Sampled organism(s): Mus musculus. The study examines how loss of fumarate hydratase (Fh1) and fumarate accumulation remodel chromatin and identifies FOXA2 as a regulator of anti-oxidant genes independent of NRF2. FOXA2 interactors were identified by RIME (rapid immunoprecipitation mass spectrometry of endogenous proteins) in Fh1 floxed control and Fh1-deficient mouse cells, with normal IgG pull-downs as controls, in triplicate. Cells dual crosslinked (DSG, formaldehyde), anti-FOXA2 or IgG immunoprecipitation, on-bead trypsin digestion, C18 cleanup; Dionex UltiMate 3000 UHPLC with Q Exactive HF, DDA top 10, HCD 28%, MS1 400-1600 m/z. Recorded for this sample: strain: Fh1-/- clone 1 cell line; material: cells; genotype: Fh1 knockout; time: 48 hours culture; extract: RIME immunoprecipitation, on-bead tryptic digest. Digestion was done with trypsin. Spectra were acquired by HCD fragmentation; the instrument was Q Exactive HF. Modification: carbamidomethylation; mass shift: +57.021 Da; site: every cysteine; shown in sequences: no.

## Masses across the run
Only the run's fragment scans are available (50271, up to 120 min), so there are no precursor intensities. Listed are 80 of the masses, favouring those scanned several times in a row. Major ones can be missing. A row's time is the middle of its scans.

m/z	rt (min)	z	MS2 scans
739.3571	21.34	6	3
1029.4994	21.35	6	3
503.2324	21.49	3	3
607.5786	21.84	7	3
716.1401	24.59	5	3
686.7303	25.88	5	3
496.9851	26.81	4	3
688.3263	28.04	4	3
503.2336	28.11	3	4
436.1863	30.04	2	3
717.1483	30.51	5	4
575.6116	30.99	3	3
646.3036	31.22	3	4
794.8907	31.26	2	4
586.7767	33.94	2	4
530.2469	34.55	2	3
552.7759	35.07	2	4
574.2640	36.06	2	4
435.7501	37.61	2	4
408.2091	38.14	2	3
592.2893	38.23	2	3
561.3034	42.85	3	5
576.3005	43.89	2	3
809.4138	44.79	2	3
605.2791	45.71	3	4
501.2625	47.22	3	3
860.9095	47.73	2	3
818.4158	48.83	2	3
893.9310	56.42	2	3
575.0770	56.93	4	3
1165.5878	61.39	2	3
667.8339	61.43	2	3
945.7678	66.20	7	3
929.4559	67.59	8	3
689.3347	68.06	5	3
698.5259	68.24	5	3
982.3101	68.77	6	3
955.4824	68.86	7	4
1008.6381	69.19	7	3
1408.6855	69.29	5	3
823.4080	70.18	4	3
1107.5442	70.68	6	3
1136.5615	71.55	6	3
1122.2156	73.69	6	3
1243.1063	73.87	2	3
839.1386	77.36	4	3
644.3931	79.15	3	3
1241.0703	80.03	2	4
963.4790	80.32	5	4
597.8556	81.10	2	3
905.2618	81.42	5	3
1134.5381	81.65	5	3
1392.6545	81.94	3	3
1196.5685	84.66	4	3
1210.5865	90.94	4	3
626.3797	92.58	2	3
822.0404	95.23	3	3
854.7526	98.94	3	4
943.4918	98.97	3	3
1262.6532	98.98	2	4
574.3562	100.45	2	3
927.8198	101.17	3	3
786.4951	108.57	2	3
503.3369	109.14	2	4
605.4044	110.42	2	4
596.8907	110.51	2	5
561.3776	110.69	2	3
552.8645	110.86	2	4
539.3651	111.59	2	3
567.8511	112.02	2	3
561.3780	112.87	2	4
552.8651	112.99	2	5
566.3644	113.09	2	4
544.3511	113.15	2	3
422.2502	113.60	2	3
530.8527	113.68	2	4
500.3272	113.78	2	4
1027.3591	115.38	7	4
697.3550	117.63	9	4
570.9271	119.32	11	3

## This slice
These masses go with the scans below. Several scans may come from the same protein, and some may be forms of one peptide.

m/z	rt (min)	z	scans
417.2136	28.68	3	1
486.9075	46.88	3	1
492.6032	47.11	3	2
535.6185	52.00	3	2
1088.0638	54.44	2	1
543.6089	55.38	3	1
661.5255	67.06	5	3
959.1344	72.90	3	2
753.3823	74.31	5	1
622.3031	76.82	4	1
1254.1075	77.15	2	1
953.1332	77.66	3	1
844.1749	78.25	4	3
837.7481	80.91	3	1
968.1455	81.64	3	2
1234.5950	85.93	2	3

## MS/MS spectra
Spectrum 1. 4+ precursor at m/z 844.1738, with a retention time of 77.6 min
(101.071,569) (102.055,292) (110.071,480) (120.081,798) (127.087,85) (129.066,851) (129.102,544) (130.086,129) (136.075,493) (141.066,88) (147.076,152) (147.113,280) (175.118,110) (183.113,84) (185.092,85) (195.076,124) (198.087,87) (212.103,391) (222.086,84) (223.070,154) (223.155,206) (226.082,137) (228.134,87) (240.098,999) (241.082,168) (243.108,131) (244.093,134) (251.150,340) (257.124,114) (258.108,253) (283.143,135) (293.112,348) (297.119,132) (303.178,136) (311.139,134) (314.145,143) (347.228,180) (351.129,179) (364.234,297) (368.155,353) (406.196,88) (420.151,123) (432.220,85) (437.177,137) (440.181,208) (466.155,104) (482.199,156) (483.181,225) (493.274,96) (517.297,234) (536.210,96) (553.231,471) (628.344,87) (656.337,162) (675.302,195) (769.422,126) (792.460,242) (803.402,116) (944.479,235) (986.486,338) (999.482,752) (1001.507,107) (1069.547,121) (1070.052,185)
Assignments: 147.113 [y1 +K]; 347.228 [y3 +SL]; 792.460 [y7]; 944.479 [y16++]; 1069.547 [y18++ +HL]; 258.108 [b2 +EQ]; 129.102 [y1-H2O]; 130.086 [y1-NH3]; 240.098 [b2-H2O]; 241.082 [b2-NH3]; 368.155 [b3-H2O]; 482.199 [b4-H2O]; 483.181 [b4-NH3]; 553.231 [b5-H2O]; 102.055 [a1]; 314.145 [QNA internal]; 364.234 [ILH internal]; 406.196 [YEI internal]; 440.181 [FYE internal]; 493.274 [EILH internal]; 101.071 [Imm-Q]; 110.071 [Imm-H]; 120.081 [Imm-F]; 136.075 [Imm-Y]; 1070.052 [y18++ 13C]
Suggested sequence: EQQNAFYEILHLPNLNEEQRN(+0.98)GFIQSLK
Est. probability: 45%
Lower-ranked matches: EQQNAFYEILHLPN(+0.98)LNEEQRNGFIQSLK - 5%; EQQNAFYEILHLPNLN(+0.98)EEQRNGFIQSLK - 5%
These differ only in where the modification sits.
Source protein: Immunoglobulin G-binding protein A (spa, P38507, Staphylococcus aureus), a common contaminant, if the peptide is right

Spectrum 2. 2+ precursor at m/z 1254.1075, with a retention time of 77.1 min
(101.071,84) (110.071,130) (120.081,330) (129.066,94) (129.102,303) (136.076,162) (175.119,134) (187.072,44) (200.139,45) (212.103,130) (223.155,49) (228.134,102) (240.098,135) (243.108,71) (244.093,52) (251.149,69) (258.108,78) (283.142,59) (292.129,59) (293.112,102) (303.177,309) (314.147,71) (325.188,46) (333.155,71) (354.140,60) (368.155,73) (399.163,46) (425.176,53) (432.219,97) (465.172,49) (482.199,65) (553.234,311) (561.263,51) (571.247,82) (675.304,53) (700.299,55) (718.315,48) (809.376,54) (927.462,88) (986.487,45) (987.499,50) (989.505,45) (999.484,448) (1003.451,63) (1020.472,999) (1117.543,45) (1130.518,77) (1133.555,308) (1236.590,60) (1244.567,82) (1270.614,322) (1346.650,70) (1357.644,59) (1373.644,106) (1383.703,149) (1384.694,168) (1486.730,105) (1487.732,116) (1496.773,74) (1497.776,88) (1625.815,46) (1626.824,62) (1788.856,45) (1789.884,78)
Assignments: no ion series assigned
Suggested sequence: no confident match

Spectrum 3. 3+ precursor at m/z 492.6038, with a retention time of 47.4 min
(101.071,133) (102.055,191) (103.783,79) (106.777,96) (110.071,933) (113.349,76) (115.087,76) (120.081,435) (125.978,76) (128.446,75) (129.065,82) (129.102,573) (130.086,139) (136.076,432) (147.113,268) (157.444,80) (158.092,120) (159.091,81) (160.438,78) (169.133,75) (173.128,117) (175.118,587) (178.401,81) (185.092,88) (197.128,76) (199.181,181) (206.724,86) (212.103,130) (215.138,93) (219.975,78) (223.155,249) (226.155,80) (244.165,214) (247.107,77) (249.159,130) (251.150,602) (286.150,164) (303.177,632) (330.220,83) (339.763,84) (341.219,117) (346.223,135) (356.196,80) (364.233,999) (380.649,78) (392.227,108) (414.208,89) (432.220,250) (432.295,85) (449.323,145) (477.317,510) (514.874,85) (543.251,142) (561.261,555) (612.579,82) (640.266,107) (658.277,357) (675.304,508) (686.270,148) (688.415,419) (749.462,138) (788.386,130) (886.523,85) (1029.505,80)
Assignments: 175.118 [y1 +R]; 303.177 [y2 +Q]; 432.220 [y3 +E]; 561.261 [y4 +E]; 675.304 [y5 +N]; 788.386 [y6 +L]; 364.233 [b3 +ILH]; 477.317 [b4 +L]; 688.415 [b6 +PN]; 158.092 [y1-NH3]; 286.150 [y2-NH3]; 414.208 [y3-H2O]; 543.251 [y4-H2O]; 658.277 [y5-NH3]; 346.223 [b3-H2O]; 199.181 [a2]; 449.323 [a4]; 212.103 [PN internal]; 223.155 [LH-CO internal]; 251.150 [LH internal]; 101.071 [Imm-Q]; 102.055 [Imm-E]; 110.071 [Imm-H]
Suggested sequence: ILHLPNLNEEQR
Est. probability: 99%
Source protein: Immunoglobulin G-binding protein A (spa, P38507, Staphylococcus aureus), a common contaminant

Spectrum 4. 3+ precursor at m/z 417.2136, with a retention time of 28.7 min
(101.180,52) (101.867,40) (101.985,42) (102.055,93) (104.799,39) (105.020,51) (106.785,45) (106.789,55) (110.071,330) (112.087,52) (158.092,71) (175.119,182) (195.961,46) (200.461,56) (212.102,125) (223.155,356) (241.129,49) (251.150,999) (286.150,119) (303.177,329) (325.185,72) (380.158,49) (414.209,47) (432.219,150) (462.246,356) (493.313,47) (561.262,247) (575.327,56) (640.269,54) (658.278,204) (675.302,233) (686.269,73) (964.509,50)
Against scan 3, the neutral mass is about 226.17 Da lighter. The peaks in common include scan 3's y1, y2, y3, y4 and y5. Moved by the same mass: scan 3's b4 to 251.150 (b2 here), b6 to 462.246 (b4 here).
Assignments: 175.119 [y1 +R]; 303.177 [y2 +Q]; 432.219 [y3 +E]; 561.262 [y4 +E]; 675.302 [y5 +N]; 251.150 [b2 +HL]; 462.246 [b4 +PN]; 575.327 [b5 +L]; 158.092 [y1-NH3]; 286.150 [y2-NH3]; 414.209 [y3-H2O]; 658.278 [y5-NH3]; 223.155 [a2]; 212.102 [PN internal]; 325.185 [LPN internal]; 102.055 [Imm-E]; 110.071 [Imm-H]; 112.087 [Imm-R-NH3]
Suggested sequence: HLPNLNEEQR
Est. probability: 99%
Source protein: Immunoglobulin G-binding protein A (spa, P38507, Staphylococcus aureus), a common contaminant

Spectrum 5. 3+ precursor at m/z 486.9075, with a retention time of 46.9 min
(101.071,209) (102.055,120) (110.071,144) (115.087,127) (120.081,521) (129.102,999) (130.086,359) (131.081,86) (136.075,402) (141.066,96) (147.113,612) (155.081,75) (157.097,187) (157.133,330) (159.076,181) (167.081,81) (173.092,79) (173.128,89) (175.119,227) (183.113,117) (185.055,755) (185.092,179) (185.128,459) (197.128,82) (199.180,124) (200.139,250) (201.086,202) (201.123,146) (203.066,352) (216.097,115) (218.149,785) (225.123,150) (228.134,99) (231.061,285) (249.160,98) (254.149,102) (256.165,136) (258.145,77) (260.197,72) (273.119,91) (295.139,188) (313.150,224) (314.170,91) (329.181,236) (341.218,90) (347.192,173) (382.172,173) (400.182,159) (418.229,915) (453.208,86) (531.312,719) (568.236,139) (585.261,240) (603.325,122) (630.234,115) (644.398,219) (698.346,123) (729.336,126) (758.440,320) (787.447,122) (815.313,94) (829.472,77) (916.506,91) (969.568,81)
Assignments: 147.113 [y1 +K]; 218.149 [y2 +A]; 347.192 [y3 +E]; 418.229 [y4 +A]; 531.312 [y5 +L]; 644.398 [y6 +L]; 758.440 [y7 +N]; 829.472 [y8 +A]; 916.506 [y9 +S]; 231.061 [b2 +DD]; 630.234 [b6]; 815.313 [b8 +AN]; 129.102 [y1-H2O]; 130.086 [y1-NH3]; 200.139 [y2-H2O]; 201.123 [y2-NH3]; 329.181 [y3-H2O]; 203.066 [a2]; 273.119 [SAN internal]; 295.139 [PSQ-H2O internal]; 313.150 [PSQ internal]; 314.170 [LAE internal]; 341.218 [NLL internal]; 400.182 [PSQS internal]; 585.261 [PSQSAN internal]; 101.071 [Imm-Q]; 102.055 [Imm-E]
Suggested sequence: DDPSQSANLLAEAK
Est. probability: 99%
Source protein: Immunoglobulin G-binding protein A (spa, P38507, Staphylococcus aureus), a common contaminant

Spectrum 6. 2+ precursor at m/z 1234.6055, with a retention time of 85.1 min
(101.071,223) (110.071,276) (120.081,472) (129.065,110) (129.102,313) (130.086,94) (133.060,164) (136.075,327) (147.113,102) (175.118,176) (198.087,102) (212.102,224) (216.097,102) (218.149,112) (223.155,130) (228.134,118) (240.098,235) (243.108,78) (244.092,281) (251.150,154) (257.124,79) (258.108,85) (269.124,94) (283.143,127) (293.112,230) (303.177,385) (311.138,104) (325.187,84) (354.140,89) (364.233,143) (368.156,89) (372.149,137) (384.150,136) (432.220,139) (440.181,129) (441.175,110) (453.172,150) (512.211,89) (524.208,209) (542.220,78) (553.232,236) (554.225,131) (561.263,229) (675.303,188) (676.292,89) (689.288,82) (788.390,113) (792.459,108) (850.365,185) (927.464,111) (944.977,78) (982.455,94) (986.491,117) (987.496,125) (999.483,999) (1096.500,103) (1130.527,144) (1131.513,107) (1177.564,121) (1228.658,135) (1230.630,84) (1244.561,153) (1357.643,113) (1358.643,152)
Assignments: no ion series assigned
Suggested sequence: unassigned

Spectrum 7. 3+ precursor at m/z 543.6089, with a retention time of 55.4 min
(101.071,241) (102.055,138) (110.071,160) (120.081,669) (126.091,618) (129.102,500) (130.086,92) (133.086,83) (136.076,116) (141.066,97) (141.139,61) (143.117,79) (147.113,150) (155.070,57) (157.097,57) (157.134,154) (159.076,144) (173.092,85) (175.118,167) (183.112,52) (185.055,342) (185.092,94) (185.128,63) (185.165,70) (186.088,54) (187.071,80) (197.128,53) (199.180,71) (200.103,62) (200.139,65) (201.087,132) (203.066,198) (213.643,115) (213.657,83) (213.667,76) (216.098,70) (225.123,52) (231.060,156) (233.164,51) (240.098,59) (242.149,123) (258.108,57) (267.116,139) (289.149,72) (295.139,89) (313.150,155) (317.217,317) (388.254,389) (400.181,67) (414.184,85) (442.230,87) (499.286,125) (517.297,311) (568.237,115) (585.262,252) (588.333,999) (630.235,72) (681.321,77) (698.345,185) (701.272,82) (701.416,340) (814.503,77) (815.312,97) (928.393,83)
Against scan 5, the neutral mass is about 170.10 Da heavier. The peaks in common include scan 5's b2, b6, b8 and y1. Moved by the same mass: that scan's y2 to 388.254 (y3 here), y3 to 517.297 (y4 here), y4 to 588.333 (y5 here), y5 to 701.416 (y6 here), y6 to 814.503 (y7 here).
Assignments: 147.113 [y1 +K]; 317.217 [y2 +K(+42.01)]; 388.254 [y3 +A]; 517.297 [y4 +E]; 588.333 [y5 +A]; 701.416 [y6 +L]; 814.503 [y7 +L]; 231.060 [b2 +DD]; 630.235 [b6]; 701.272 [b7 +A]; 815.312 [b8 +N]; 928.393 [b9 +L]; 129.102 [y1-H2O]; 130.086 [y1-NH3]; 499.286 [y4-H2O]; 203.066 [a2]; 295.139 [PSQ-H2O internal]; 313.150 [PSQ internal]; 400.181 [PSQS internal]; 442.230 [AEAK(+42.01) internal]; 585.262 [PSQSAN internal]; 101.071 [Imm-Q]; 102.055 [Imm-E]; 126.091 [Imm-K(ac)-NH3]; 143.117 [Imm-K(ac)]
Suggested sequence: DDPSQSANLLAEAK(+42.01)K
Est. probability: 90%
Source protein: Immunoglobulin G-binding protein A (spa, P38507, Staphylococcus aureus), a common contaminant

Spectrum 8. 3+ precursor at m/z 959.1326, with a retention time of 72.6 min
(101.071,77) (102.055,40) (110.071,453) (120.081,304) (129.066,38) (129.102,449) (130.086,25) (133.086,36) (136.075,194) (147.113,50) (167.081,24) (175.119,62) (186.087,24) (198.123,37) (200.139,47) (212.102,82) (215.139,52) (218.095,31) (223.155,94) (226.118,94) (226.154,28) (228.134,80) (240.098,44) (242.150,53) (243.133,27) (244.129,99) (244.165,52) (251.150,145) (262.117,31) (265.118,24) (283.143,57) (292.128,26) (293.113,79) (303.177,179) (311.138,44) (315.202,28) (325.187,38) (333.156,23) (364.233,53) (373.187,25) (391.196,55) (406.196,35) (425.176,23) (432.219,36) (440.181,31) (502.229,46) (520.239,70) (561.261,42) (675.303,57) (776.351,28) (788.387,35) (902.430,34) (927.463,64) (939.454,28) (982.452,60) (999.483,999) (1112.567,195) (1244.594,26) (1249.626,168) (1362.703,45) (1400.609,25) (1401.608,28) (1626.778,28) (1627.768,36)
Relative to scan 3, this peptide measures about 1399.59 Da heavier. The peaks in common include that scan's y1, y2, y3, y4, y5 and y6.
Assignments: 175.119 [y1 +R]; 303.177 [y2 +Q]; 432.219 [y3 +E]; 561.261 [y4 +E]; 675.303 [y5 +N]; 788.387 [y6 +L]; 902.430 [y7 +N]; 999.483 [y8 +P]; 1112.567 [y9 +L]; 1249.626 [y10 +H]; 1362.703 [y11 +L]; 391.196 [b3 +FN(+0.98)K]; 520.239 [b4 +E]; 776.351 [b6 +QQ]; 1400.609 [b11]; 1626.778 [b13 +IL]; 982.452 [y8-NH3]; 373.187 [b3-H2O]; 502.229 [b4-H2O]; 186.087 [NA internal]; 200.139 [NL-CO internal]; 212.102 [PN internal]; 215.139 [EI-CO internal]; 223.155 [LH-CO internal]; 228.134 [NL internal]; 243.133 [EI internal]; 244.129 [N(+0.98)K internal]; 251.150 [LH internal]; 265.118 [YE-CO internal]; 283.143 [FY-CO internal]; 293.113 [YE internal]; 311.138 [FY internal]; 325.187 [LPN internal]; 333.156 [NAF internal]; 364.233 [ILH internal]; 406.196 [YEI internal]; 440.181 [FYE internal]; 101.071 [Imm-Q]; 102.055 [Imm-E]; 110.071 [Imm-H]; 120.081 [Imm-F]; 136.075 [Imm-Y]; 1401.608 [b11 13C]; 1627.768 [b13 13C]
Suggested sequence: FN(+0.98)KEQQNAFYEILHLPNLNEEQR
Est. probability: 80%
Source protein: Immunoglobulin G-binding protein A (spa, P38507, Staphylococcus aureus), a common contaminant, if the peptide is right

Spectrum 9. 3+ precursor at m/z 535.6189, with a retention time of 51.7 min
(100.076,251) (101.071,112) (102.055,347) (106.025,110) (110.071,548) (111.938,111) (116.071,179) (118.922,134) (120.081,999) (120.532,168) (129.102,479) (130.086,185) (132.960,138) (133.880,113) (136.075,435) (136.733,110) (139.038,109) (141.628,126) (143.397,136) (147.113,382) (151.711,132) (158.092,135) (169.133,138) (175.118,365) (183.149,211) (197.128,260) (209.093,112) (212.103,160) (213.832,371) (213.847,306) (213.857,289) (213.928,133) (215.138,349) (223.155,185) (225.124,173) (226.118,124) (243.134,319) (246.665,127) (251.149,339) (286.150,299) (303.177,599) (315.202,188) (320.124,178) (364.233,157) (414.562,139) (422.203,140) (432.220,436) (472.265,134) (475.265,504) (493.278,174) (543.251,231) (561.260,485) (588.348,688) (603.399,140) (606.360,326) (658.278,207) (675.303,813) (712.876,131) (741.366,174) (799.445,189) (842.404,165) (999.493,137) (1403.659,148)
Compared with scan 3, the neutral mass is about 129.05 Da heavier. The peaks in common include scan 3's y1, y2, y3, y4 and y5. Shifted by that mass: that scan's b3 to 493.278 (b4 here), b4 to 606.360 (b5 here).
Assignments: 175.118 [y1 +R]; 303.177 [y2 +Q]; 432.220 [y3 +E]; 561.260 [y4 +E]; 675.303 [y5 +N]; 999.493 [y8 +PNL]; 243.134 [b2 +EI]; 493.278 [b4 +LH]; 606.360 [b5 +L]; 158.092 [y1-NH3]; 286.150 [y2-NH3]; 543.251 [y4-H2O]; 658.278 [y5-NH3]; 225.124 [b2-H2O]; 475.265 [b4-H2O]; 588.348 [b5-H2O]; 799.445 [b7-H2O]; 102.055 [a1]; 215.138 [a2]; 212.103 [PN internal]; 223.155 [LH-CO internal]; 251.149 [LH internal]; 364.233 [ILH internal]; 101.071 [Imm-Q]; 110.071 [Imm-H]
Suggested sequence: EILHLPNLNEEQR
Est. probability: 99%
Source protein: Immunoglobulin G-binding protein A (spa, P38507, Staphylococcus aureus), a common contaminant

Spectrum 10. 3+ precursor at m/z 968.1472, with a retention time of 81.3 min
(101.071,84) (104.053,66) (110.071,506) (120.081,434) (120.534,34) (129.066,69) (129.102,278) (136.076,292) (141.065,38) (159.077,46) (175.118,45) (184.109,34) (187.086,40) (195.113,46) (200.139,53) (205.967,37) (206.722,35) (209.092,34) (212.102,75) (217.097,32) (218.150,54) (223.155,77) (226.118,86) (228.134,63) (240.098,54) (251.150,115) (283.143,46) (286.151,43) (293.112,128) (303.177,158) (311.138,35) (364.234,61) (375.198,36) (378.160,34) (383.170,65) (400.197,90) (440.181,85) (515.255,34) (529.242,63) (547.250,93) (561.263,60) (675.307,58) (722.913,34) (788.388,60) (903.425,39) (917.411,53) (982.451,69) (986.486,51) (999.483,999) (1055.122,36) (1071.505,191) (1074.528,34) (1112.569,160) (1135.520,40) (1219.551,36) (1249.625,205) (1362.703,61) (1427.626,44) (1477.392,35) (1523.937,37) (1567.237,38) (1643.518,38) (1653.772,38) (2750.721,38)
Compared with scan 9, the neutral mass is about 1297.58 Da heavier. Recurring here: scan 9's y1, y2, y4 and y8.
Assignments: 175.118 [y1 +R]; 303.177 [y2 +Q]; 561.263 [y4 +EE]; 788.388 [y6 +LN]; 999.483 [y8 +PN]; 1112.569 [y9 +L]; 1249.625 [y10 +H]; 1362.703 [y11 +L]; 547.250 [b4]; 675.307 [b5 +Q]; 917.411 [b7 +QN]; 1135.520 [b9 +AF]; 1427.626 [b11 +YE]; 1653.772 [b13 +IL]; 286.151 [y2-NH3]; 982.451 [y8-NH3]; 400.197 [b3-H2O]; 529.242 [b4-H2O]; 184.109 [PN-CO internal]; 200.139 [NL-CO internal]; 212.102 [PN internal]; 223.155 [LH-CO internal]; 228.134 [NL internal]; 251.150 [LH internal]; 283.143 [FY-CO internal]; 293.112 [YE internal]; 311.138 [FY internal]; 364.234 [ILH internal]; 440.181 [FYE internal]; 101.071 [Imm-Q]; 110.071 [Imm-H]; 120.081 [Imm-F]; 136.076 [Imm-Y]
Suggested sequence: (+27.99)-FNKEQQNAFYEILHLPNLNEEQR
Est. probability: 75%
Lower-ranked matches: FNK(+27.99)EQQNAFYEILHLPNLNEEQR - 5%
These differ only in where the modification sits.
Source protein: Immunoglobulin G-binding protein A (spa, P38507, Staphylococcus aureus), a common contaminant

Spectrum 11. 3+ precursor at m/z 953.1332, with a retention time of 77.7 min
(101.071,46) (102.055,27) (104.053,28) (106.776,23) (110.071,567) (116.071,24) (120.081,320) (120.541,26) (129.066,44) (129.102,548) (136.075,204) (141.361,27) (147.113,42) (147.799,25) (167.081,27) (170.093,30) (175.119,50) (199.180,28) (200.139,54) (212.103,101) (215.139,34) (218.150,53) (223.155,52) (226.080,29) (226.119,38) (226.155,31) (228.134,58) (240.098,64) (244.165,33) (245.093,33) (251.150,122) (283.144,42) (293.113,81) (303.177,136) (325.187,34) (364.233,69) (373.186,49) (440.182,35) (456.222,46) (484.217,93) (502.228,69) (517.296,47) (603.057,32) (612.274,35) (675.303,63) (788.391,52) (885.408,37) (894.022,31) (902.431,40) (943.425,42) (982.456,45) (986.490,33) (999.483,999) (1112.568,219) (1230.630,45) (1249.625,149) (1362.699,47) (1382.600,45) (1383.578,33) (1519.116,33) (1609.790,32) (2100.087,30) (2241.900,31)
Relative to scan 9, this peptide measures about 1252.54 Da heavier. Recurring here: that scan's y1, y2, y5 and y8.
Assignments: 175.119 [y1 +R]; 303.177 [y2 +Q]; 675.303 [y5 +NEE]; 788.391 [y6 +L]; 902.431 [y7 +N]; 999.483 [y8 +P]; 1112.568 [y9 +L]; 1249.625 [y10 +H]; 1362.699 [y11 +L]; 245.093 [b2 +FN(-17.03)]; 373.186 [b3 +K]; 502.228 [b4 +E]; 943.425 [b8]; 1382.600 [b11 +FYE]; 885.408 [y7-NH3]; 982.456 [y8-NH3]; 484.217 [b4-H2O]; 612.274 [b5-H2O]; 200.139 [NL-CO internal]; 212.103 [PN internal]; 223.155 [LH-CO internal]; 226.119 [N(-17.03)K internal]; 228.134 [NL internal]; 251.150 [LH internal]; 293.113 [YE internal]; 325.187 [LPN internal]; 364.233 [ILH internal]; 440.182 [FYE internal]; 101.071 [Imm-Q]; 102.055 [Imm-E]; 110.071 [Imm-H]; 120.081 [Imm-F]; 136.075 [Imm-Y]
Suggested sequence: FN(-17.03)KEQQNAFYEILHLPNLNEEQR
Est. probability: 70%
Source protein: Immunoglobulin G-binding protein A (spa, P38507, Staphylococcus aureus), a common contaminant, if the peptide is right

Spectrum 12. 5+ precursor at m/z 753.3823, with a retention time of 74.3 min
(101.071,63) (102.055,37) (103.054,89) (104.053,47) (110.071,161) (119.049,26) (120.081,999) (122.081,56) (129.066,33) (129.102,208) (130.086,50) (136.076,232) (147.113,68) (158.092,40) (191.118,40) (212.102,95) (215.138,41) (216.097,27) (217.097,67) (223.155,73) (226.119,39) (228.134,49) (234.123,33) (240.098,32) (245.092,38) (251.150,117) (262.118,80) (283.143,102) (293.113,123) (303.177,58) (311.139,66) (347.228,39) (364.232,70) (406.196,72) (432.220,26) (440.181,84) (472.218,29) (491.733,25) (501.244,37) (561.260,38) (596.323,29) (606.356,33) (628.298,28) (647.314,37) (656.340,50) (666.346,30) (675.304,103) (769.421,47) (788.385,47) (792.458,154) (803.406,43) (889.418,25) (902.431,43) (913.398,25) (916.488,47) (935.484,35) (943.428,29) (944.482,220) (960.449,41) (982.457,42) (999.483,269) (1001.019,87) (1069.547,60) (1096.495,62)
Assignments: 147.113 [y1 +K]; 347.228 [y3 +SL]; 792.458 [y7]; 596.323 [y10++ +QRN(+0.98)]; 944.482 [y16++]; 1001.019 [y17++ +L]; 1069.547 [y18++ +H]; 262.118 [b2 +FN]; 647.314 [b5 +KEQ]; 889.418 [b7 +QN]; 960.449 [b8 +A]; 129.102 [y1-H2O]; 130.086 [y1-NH3]; 935.484 [y16-H2O++]; 245.092 [b2-NH3]; 501.244 [b4-H2O]; 943.428 [b8-NH3]; 472.218 [b8-NH3++]; 234.123 [a2]; 212.102 [PN internal]; 216.097 [QS internal]; 223.155 [LH-CO internal]; 228.134 [NL internal]; 251.150 [LH internal]; 283.143 [FY-CO internal]; 293.113 [YE internal]; 311.139 [FY internal]; 364.232 [ILH internal]; 406.196 [YEI internal]; 440.181 [FYE internal]; 101.071 [Imm-Q]; 102.055 [Imm-E]; 110.071 [Imm-H]; 120.081 [Imm-F]; 136.076 [Imm-Y]
Suggested sequence: FNKEQQNAFYEILHLPNLNEEQRN(+0.98)GFIQSLK
Est. probability: 80%
Source protein: Immunoglobulin G-binding protein A (spa, P38507, Staphylococcus aureus), a common contaminant, if the peptide is right

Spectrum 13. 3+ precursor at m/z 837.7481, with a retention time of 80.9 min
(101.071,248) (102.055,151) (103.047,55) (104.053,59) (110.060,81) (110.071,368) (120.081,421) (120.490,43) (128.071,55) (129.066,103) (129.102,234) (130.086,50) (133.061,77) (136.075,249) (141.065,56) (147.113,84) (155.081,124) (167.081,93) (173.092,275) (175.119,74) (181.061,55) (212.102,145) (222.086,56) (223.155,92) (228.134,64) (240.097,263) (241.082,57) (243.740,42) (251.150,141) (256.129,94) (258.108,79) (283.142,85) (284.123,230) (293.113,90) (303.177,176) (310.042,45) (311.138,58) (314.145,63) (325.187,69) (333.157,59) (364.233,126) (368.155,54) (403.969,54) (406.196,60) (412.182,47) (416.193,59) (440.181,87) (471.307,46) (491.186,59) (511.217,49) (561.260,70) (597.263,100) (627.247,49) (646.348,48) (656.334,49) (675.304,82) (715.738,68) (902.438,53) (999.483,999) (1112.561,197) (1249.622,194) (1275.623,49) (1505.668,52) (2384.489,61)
Assignments: 175.119 [y1 +R]; 303.177 [y2 +Q]; 561.260 [y4 +EE]; 675.304 [y5 +N]; 902.438 [y7 +NL]; 999.483 [y8 +P]; 1112.561 [y9 +L]; 1249.622 [y10 +H]; 284.123 [b2 +(+26.02)-EQ]; 412.182 [b3 +Q]; 597.263 [b5 +NA]; 128.071 [a1]; 256.129 [a2]; 212.102 [PN internal]; 223.155 [LH-CO internal]; 228.134 [NL internal]; 240.097 [EQ-H2O internal]; 251.150 [LH internal]; 258.108 [EQ internal]; 283.142 [FY-CO internal]; 293.113 [YE internal]; 311.138 [FY internal]; 314.145 [QNA internal]; 325.187 [LPN internal]; 333.157 [NAF internal]; 364.233 [ILH internal]; 406.196 [YEI internal]; 440.181 [FYE internal]; 511.217 [AFYE internal]; 101.071 [Imm-Q]; 102.055 [Imm-E]; 110.071 [Imm-H]; 120.081 [Imm-F]; 136.075 [Imm-Y]
Suggested sequence: (+26.02)-EQQNAFYEILHLPNLNEEQR
Est. probability: 25%
Source protein: Immunoglobulin G-binding protein A (spa, P38507, Staphylococcus aureus), a common contaminant, if the peptide is right

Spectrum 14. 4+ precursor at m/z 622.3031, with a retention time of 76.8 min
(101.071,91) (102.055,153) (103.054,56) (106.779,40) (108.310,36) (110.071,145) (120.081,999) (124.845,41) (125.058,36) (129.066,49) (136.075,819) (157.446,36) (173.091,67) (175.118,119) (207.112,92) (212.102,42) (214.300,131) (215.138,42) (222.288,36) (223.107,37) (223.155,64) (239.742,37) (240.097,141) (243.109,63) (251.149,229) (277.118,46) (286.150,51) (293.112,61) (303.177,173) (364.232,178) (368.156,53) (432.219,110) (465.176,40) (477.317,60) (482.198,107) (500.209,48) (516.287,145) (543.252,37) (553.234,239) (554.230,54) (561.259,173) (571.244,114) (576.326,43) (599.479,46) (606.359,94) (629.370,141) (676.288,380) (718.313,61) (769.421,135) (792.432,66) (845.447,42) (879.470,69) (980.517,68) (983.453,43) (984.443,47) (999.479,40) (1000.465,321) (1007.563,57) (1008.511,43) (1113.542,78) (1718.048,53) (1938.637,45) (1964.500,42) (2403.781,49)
Relative to scan 9, the neutral mass is about 881.35 Da heavier. The peaks in common include that scan's y1, y2, y3 and y4.
Assignments: 175.118 [y1 +R]; 303.177 [y2 +Q]; 432.219 [y3 +E]; 561.259 [y4 +E]; 676.288 [y5 +N(+0.98)]; 1000.465 [y8 +PNL]; 1113.542 [y9 +L]; 500.209 [b4]; 571.244 [b5 +A]; 718.313 [b6 +F]; 286.150 [y2-NH3]; 543.252 [y4-H2O]; 240.097 [b2-H2O]; 368.156 [b3-H2O]; 482.198 [b4-H2O]; 553.234 [b5-H2O]; 102.055 [a1]; 212.102 [PN internal]; 223.155 [LH-CO internal]; 243.109 [QN internal]; 251.149 [LH internal]; 293.112 [YE internal]; 364.232 [ILH internal]; 477.317 [ILHL internal]; 101.071 [Imm-Q]; 110.071 [Imm-H]; 120.081 [Imm-F]; 136.075 [Imm-Y]
Suggested sequence: EQQNAFYEILHLPNLN(+0.98)EEQR
Est. probability: 99%
Source protein: Immunoglobulin G-binding protein A (spa, P38507, Staphylococcus aureus), a common contaminant

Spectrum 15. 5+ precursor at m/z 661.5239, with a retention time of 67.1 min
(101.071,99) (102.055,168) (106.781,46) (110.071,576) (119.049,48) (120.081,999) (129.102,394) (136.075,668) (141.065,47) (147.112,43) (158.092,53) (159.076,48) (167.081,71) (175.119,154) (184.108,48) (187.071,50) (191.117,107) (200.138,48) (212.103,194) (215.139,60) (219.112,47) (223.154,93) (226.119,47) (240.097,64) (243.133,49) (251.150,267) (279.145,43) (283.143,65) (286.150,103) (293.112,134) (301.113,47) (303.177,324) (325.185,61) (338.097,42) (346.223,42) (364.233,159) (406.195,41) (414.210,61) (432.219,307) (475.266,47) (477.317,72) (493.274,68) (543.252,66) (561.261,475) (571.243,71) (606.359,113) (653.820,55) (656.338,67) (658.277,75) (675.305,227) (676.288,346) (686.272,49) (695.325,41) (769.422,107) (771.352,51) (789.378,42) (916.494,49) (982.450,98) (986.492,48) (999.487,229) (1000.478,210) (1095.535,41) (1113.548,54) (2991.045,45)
Assignments: 175.119 [y1 +R]; 303.177 [y2 +Q]; 432.219 [y3 +E]; 561.261 [y4 +E]; 676.288 [y5 +N(+0.98)]; 789.378 [y6 +L]; 1113.548 [y9 +LPN]; 187.071 [b2 +AD]; 301.113 [b3 +N]; 158.092 [y1-NH3]; 286.150 [y2-NH3]; 414.210 [y3-H2O]; 543.252 [y4-H2O]; 658.277 [y5-H2O]; 982.450 [y8-H2O]; 1095.535 [y9-H2O]; 159.076 [a2]; 184.108 [PN-CO internal]; 191.117 [AF-CO internal]; 212.103 [PN internal]; 215.139 [EI-CO internal]; 219.112 [AF internal]; 223.154 [LH-CO internal]; 243.133 [EI internal]; 251.150 [LH internal]; 293.112 [YE internal]; 325.185 [LPN internal]; 364.233 [ILH internal]; 406.195 [YEI internal]; 477.317 [ILHL internal]; 493.274 [EILH internal]; 101.071 [Imm-Q]; 102.055 [Imm-E]; 110.071 [Imm-H]; 120.081 [Imm-F]; 136.075 [Imm-Y]
Suggested sequence: ADNKFNKEQQNAFYEILHLPNLN(+0.98)EEQR
Est. probability: 40%
Lower-ranked matches: ADNKFNKEQQN(+0.98)AFYEILHLPNLNEEQR - 20%; ADNKFN(+0.98)KEQQNAFYEILHLPNLNEEQR - 15%
These differ only in where the modification sits.
Source protein: Immunoglobulin G-binding protein A (spa, P38507, Staphylococcus aureus), a common contaminant, if the peptide is right

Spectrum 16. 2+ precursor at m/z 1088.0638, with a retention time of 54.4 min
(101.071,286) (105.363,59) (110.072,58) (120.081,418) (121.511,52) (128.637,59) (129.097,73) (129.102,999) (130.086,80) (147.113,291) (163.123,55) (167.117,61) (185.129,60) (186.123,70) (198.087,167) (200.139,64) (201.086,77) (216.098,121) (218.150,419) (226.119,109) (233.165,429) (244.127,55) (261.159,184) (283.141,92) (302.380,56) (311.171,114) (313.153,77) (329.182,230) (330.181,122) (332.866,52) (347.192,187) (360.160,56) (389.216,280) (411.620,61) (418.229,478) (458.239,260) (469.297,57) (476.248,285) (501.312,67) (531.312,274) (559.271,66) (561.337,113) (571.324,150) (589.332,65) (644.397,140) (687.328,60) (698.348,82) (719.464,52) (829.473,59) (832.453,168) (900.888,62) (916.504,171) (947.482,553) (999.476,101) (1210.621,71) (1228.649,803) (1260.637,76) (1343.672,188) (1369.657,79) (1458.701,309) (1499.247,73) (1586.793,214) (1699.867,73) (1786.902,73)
Relative to scan 5, this peptide measures about 716.41 Da heavier. The peaks in common include scan 5's y1, y2, y3, y4, y5, y6, y8 and y9. Shifted by that mass: that scan's b2 to 947.482 (b8 here).
Assignments: 147.113 [y1 +K]; 218.150 [y2 +A]; 347.192 [y3 +E]; 418.229 [y4 +A]; 531.312 [y5 +L]; 644.397 [y6 +L]; 829.473 [y8 +AN]; 916.504 [y9 +S]; 1228.649 [y12 +PSQ]; 1343.672 [y13 +D]; 1458.701 [y14 +D]; 1586.793 [y15 +K]; 1699.867 [y16 +L]; 1786.902 [y17 +S]; 261.159 [b2 +FI]; 389.216 [b3 +Q]; 476.248 [b4 +S]; 589.332 [b5 +L]; 832.453 [b7 +KD]; 947.482 [b8 +D]; 129.102 [y1-H2O]; 130.086 [y1-NH3]; 200.139 [y2-H2O]; 329.182 [y3-H2O]; 458.239 [b4-H2O]; 571.324 [b5-H2O]; 233.165 [a2]; 561.337 [a5]; 185.129 [LA internal]; 198.087 [QS-H2O internal]; 201.086 [AE internal]; 216.098 [QS internal]; 244.127 [KD internal]; 101.071 [Imm-Q]; 120.081 [Imm-F]
Suggested sequence: FIQSLKDDPSQSANLLAEAK
Est. probability: 99%
Source protein: Immunoglobulin G-binding protein A (spa, P38507, Staphylococcus aureus), a common contaminant

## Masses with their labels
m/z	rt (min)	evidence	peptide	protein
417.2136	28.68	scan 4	HLPNLNEEQR	spa of Staphylococcus aureus, a contaminant
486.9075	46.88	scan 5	DDPSQSANLLAEAK	spa of Staphylococcus aureus, a contaminant
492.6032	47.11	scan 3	ILHLPNLNEEQR	spa of Staphylococcus aureus, a contaminant
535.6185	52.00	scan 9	EILHLPNLNEEQR	spa of Staphylococcus aureus, a contaminant
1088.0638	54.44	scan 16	FIQSLKDDPSQSANLLAEAK	spa of Staphylococcus aureus, a contaminant
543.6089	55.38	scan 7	DDPSQSANLLAEAK(+42.01)K	spa of Staphylococcus aureus, a contaminant
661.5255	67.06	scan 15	ADNKFNKEQQNAFYEILHLPNLN(+0.98)EEQR (only a guess)	spa of Staphylococcus aureus, a contaminant, if the peptide is right
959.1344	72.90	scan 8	FN(+0.98)KEQQNAFYEILHLPNLNEEQR (uncertain)	spa of Staphylococcus aureus, a contaminant, if the peptide is right
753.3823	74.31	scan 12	FNKEQQNAFYEILHLPNLNEEQRN(+0.98)GFIQSLK (uncertain)	spa of Staphylococcus aureus, a contaminant, if the peptide is right
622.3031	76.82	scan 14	EQQNAFYEILHLPNLN(+0.98)EEQR	spa of Staphylococcus aureus, a contaminant
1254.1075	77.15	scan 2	unknown	-
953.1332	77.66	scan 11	FN(-17.03)KEQQNAFYEILHLPNLNEEQR (uncertain)	spa of Staphylococcus aureus, a contaminant, if the peptide is right
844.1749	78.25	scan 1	EQQNAFYEILHLPNLNEEQRN(+0.98)GFIQSLK (only a guess)	spa of Staphylococcus aureus, a contaminant, if the peptide is right
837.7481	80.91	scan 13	(+26.02)-EQQNAFYEILHLPNLNEEQR (only a guess)	spa of Staphylococcus aureus, a contaminant, if the peptide is right
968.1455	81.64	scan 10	(+27.99)-FNKEQQNAFYEILHLPNLNEEQR (site uncertain)	spa of Staphylococcus aureus, a contaminant
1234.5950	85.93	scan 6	unknown	-

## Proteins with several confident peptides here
- Scans 3, 4, 5, 7, 9, 10, 14 and 16: 8 peptides of Immunoglobulin G-binding protein A (spa, P38507, Staphylococcus aureus), a common contaminant. These scans cover residues 183-203 and 216-238 of its 508 residues. Scans 1, 8, 11, 12, 13 and 15 may belong here too.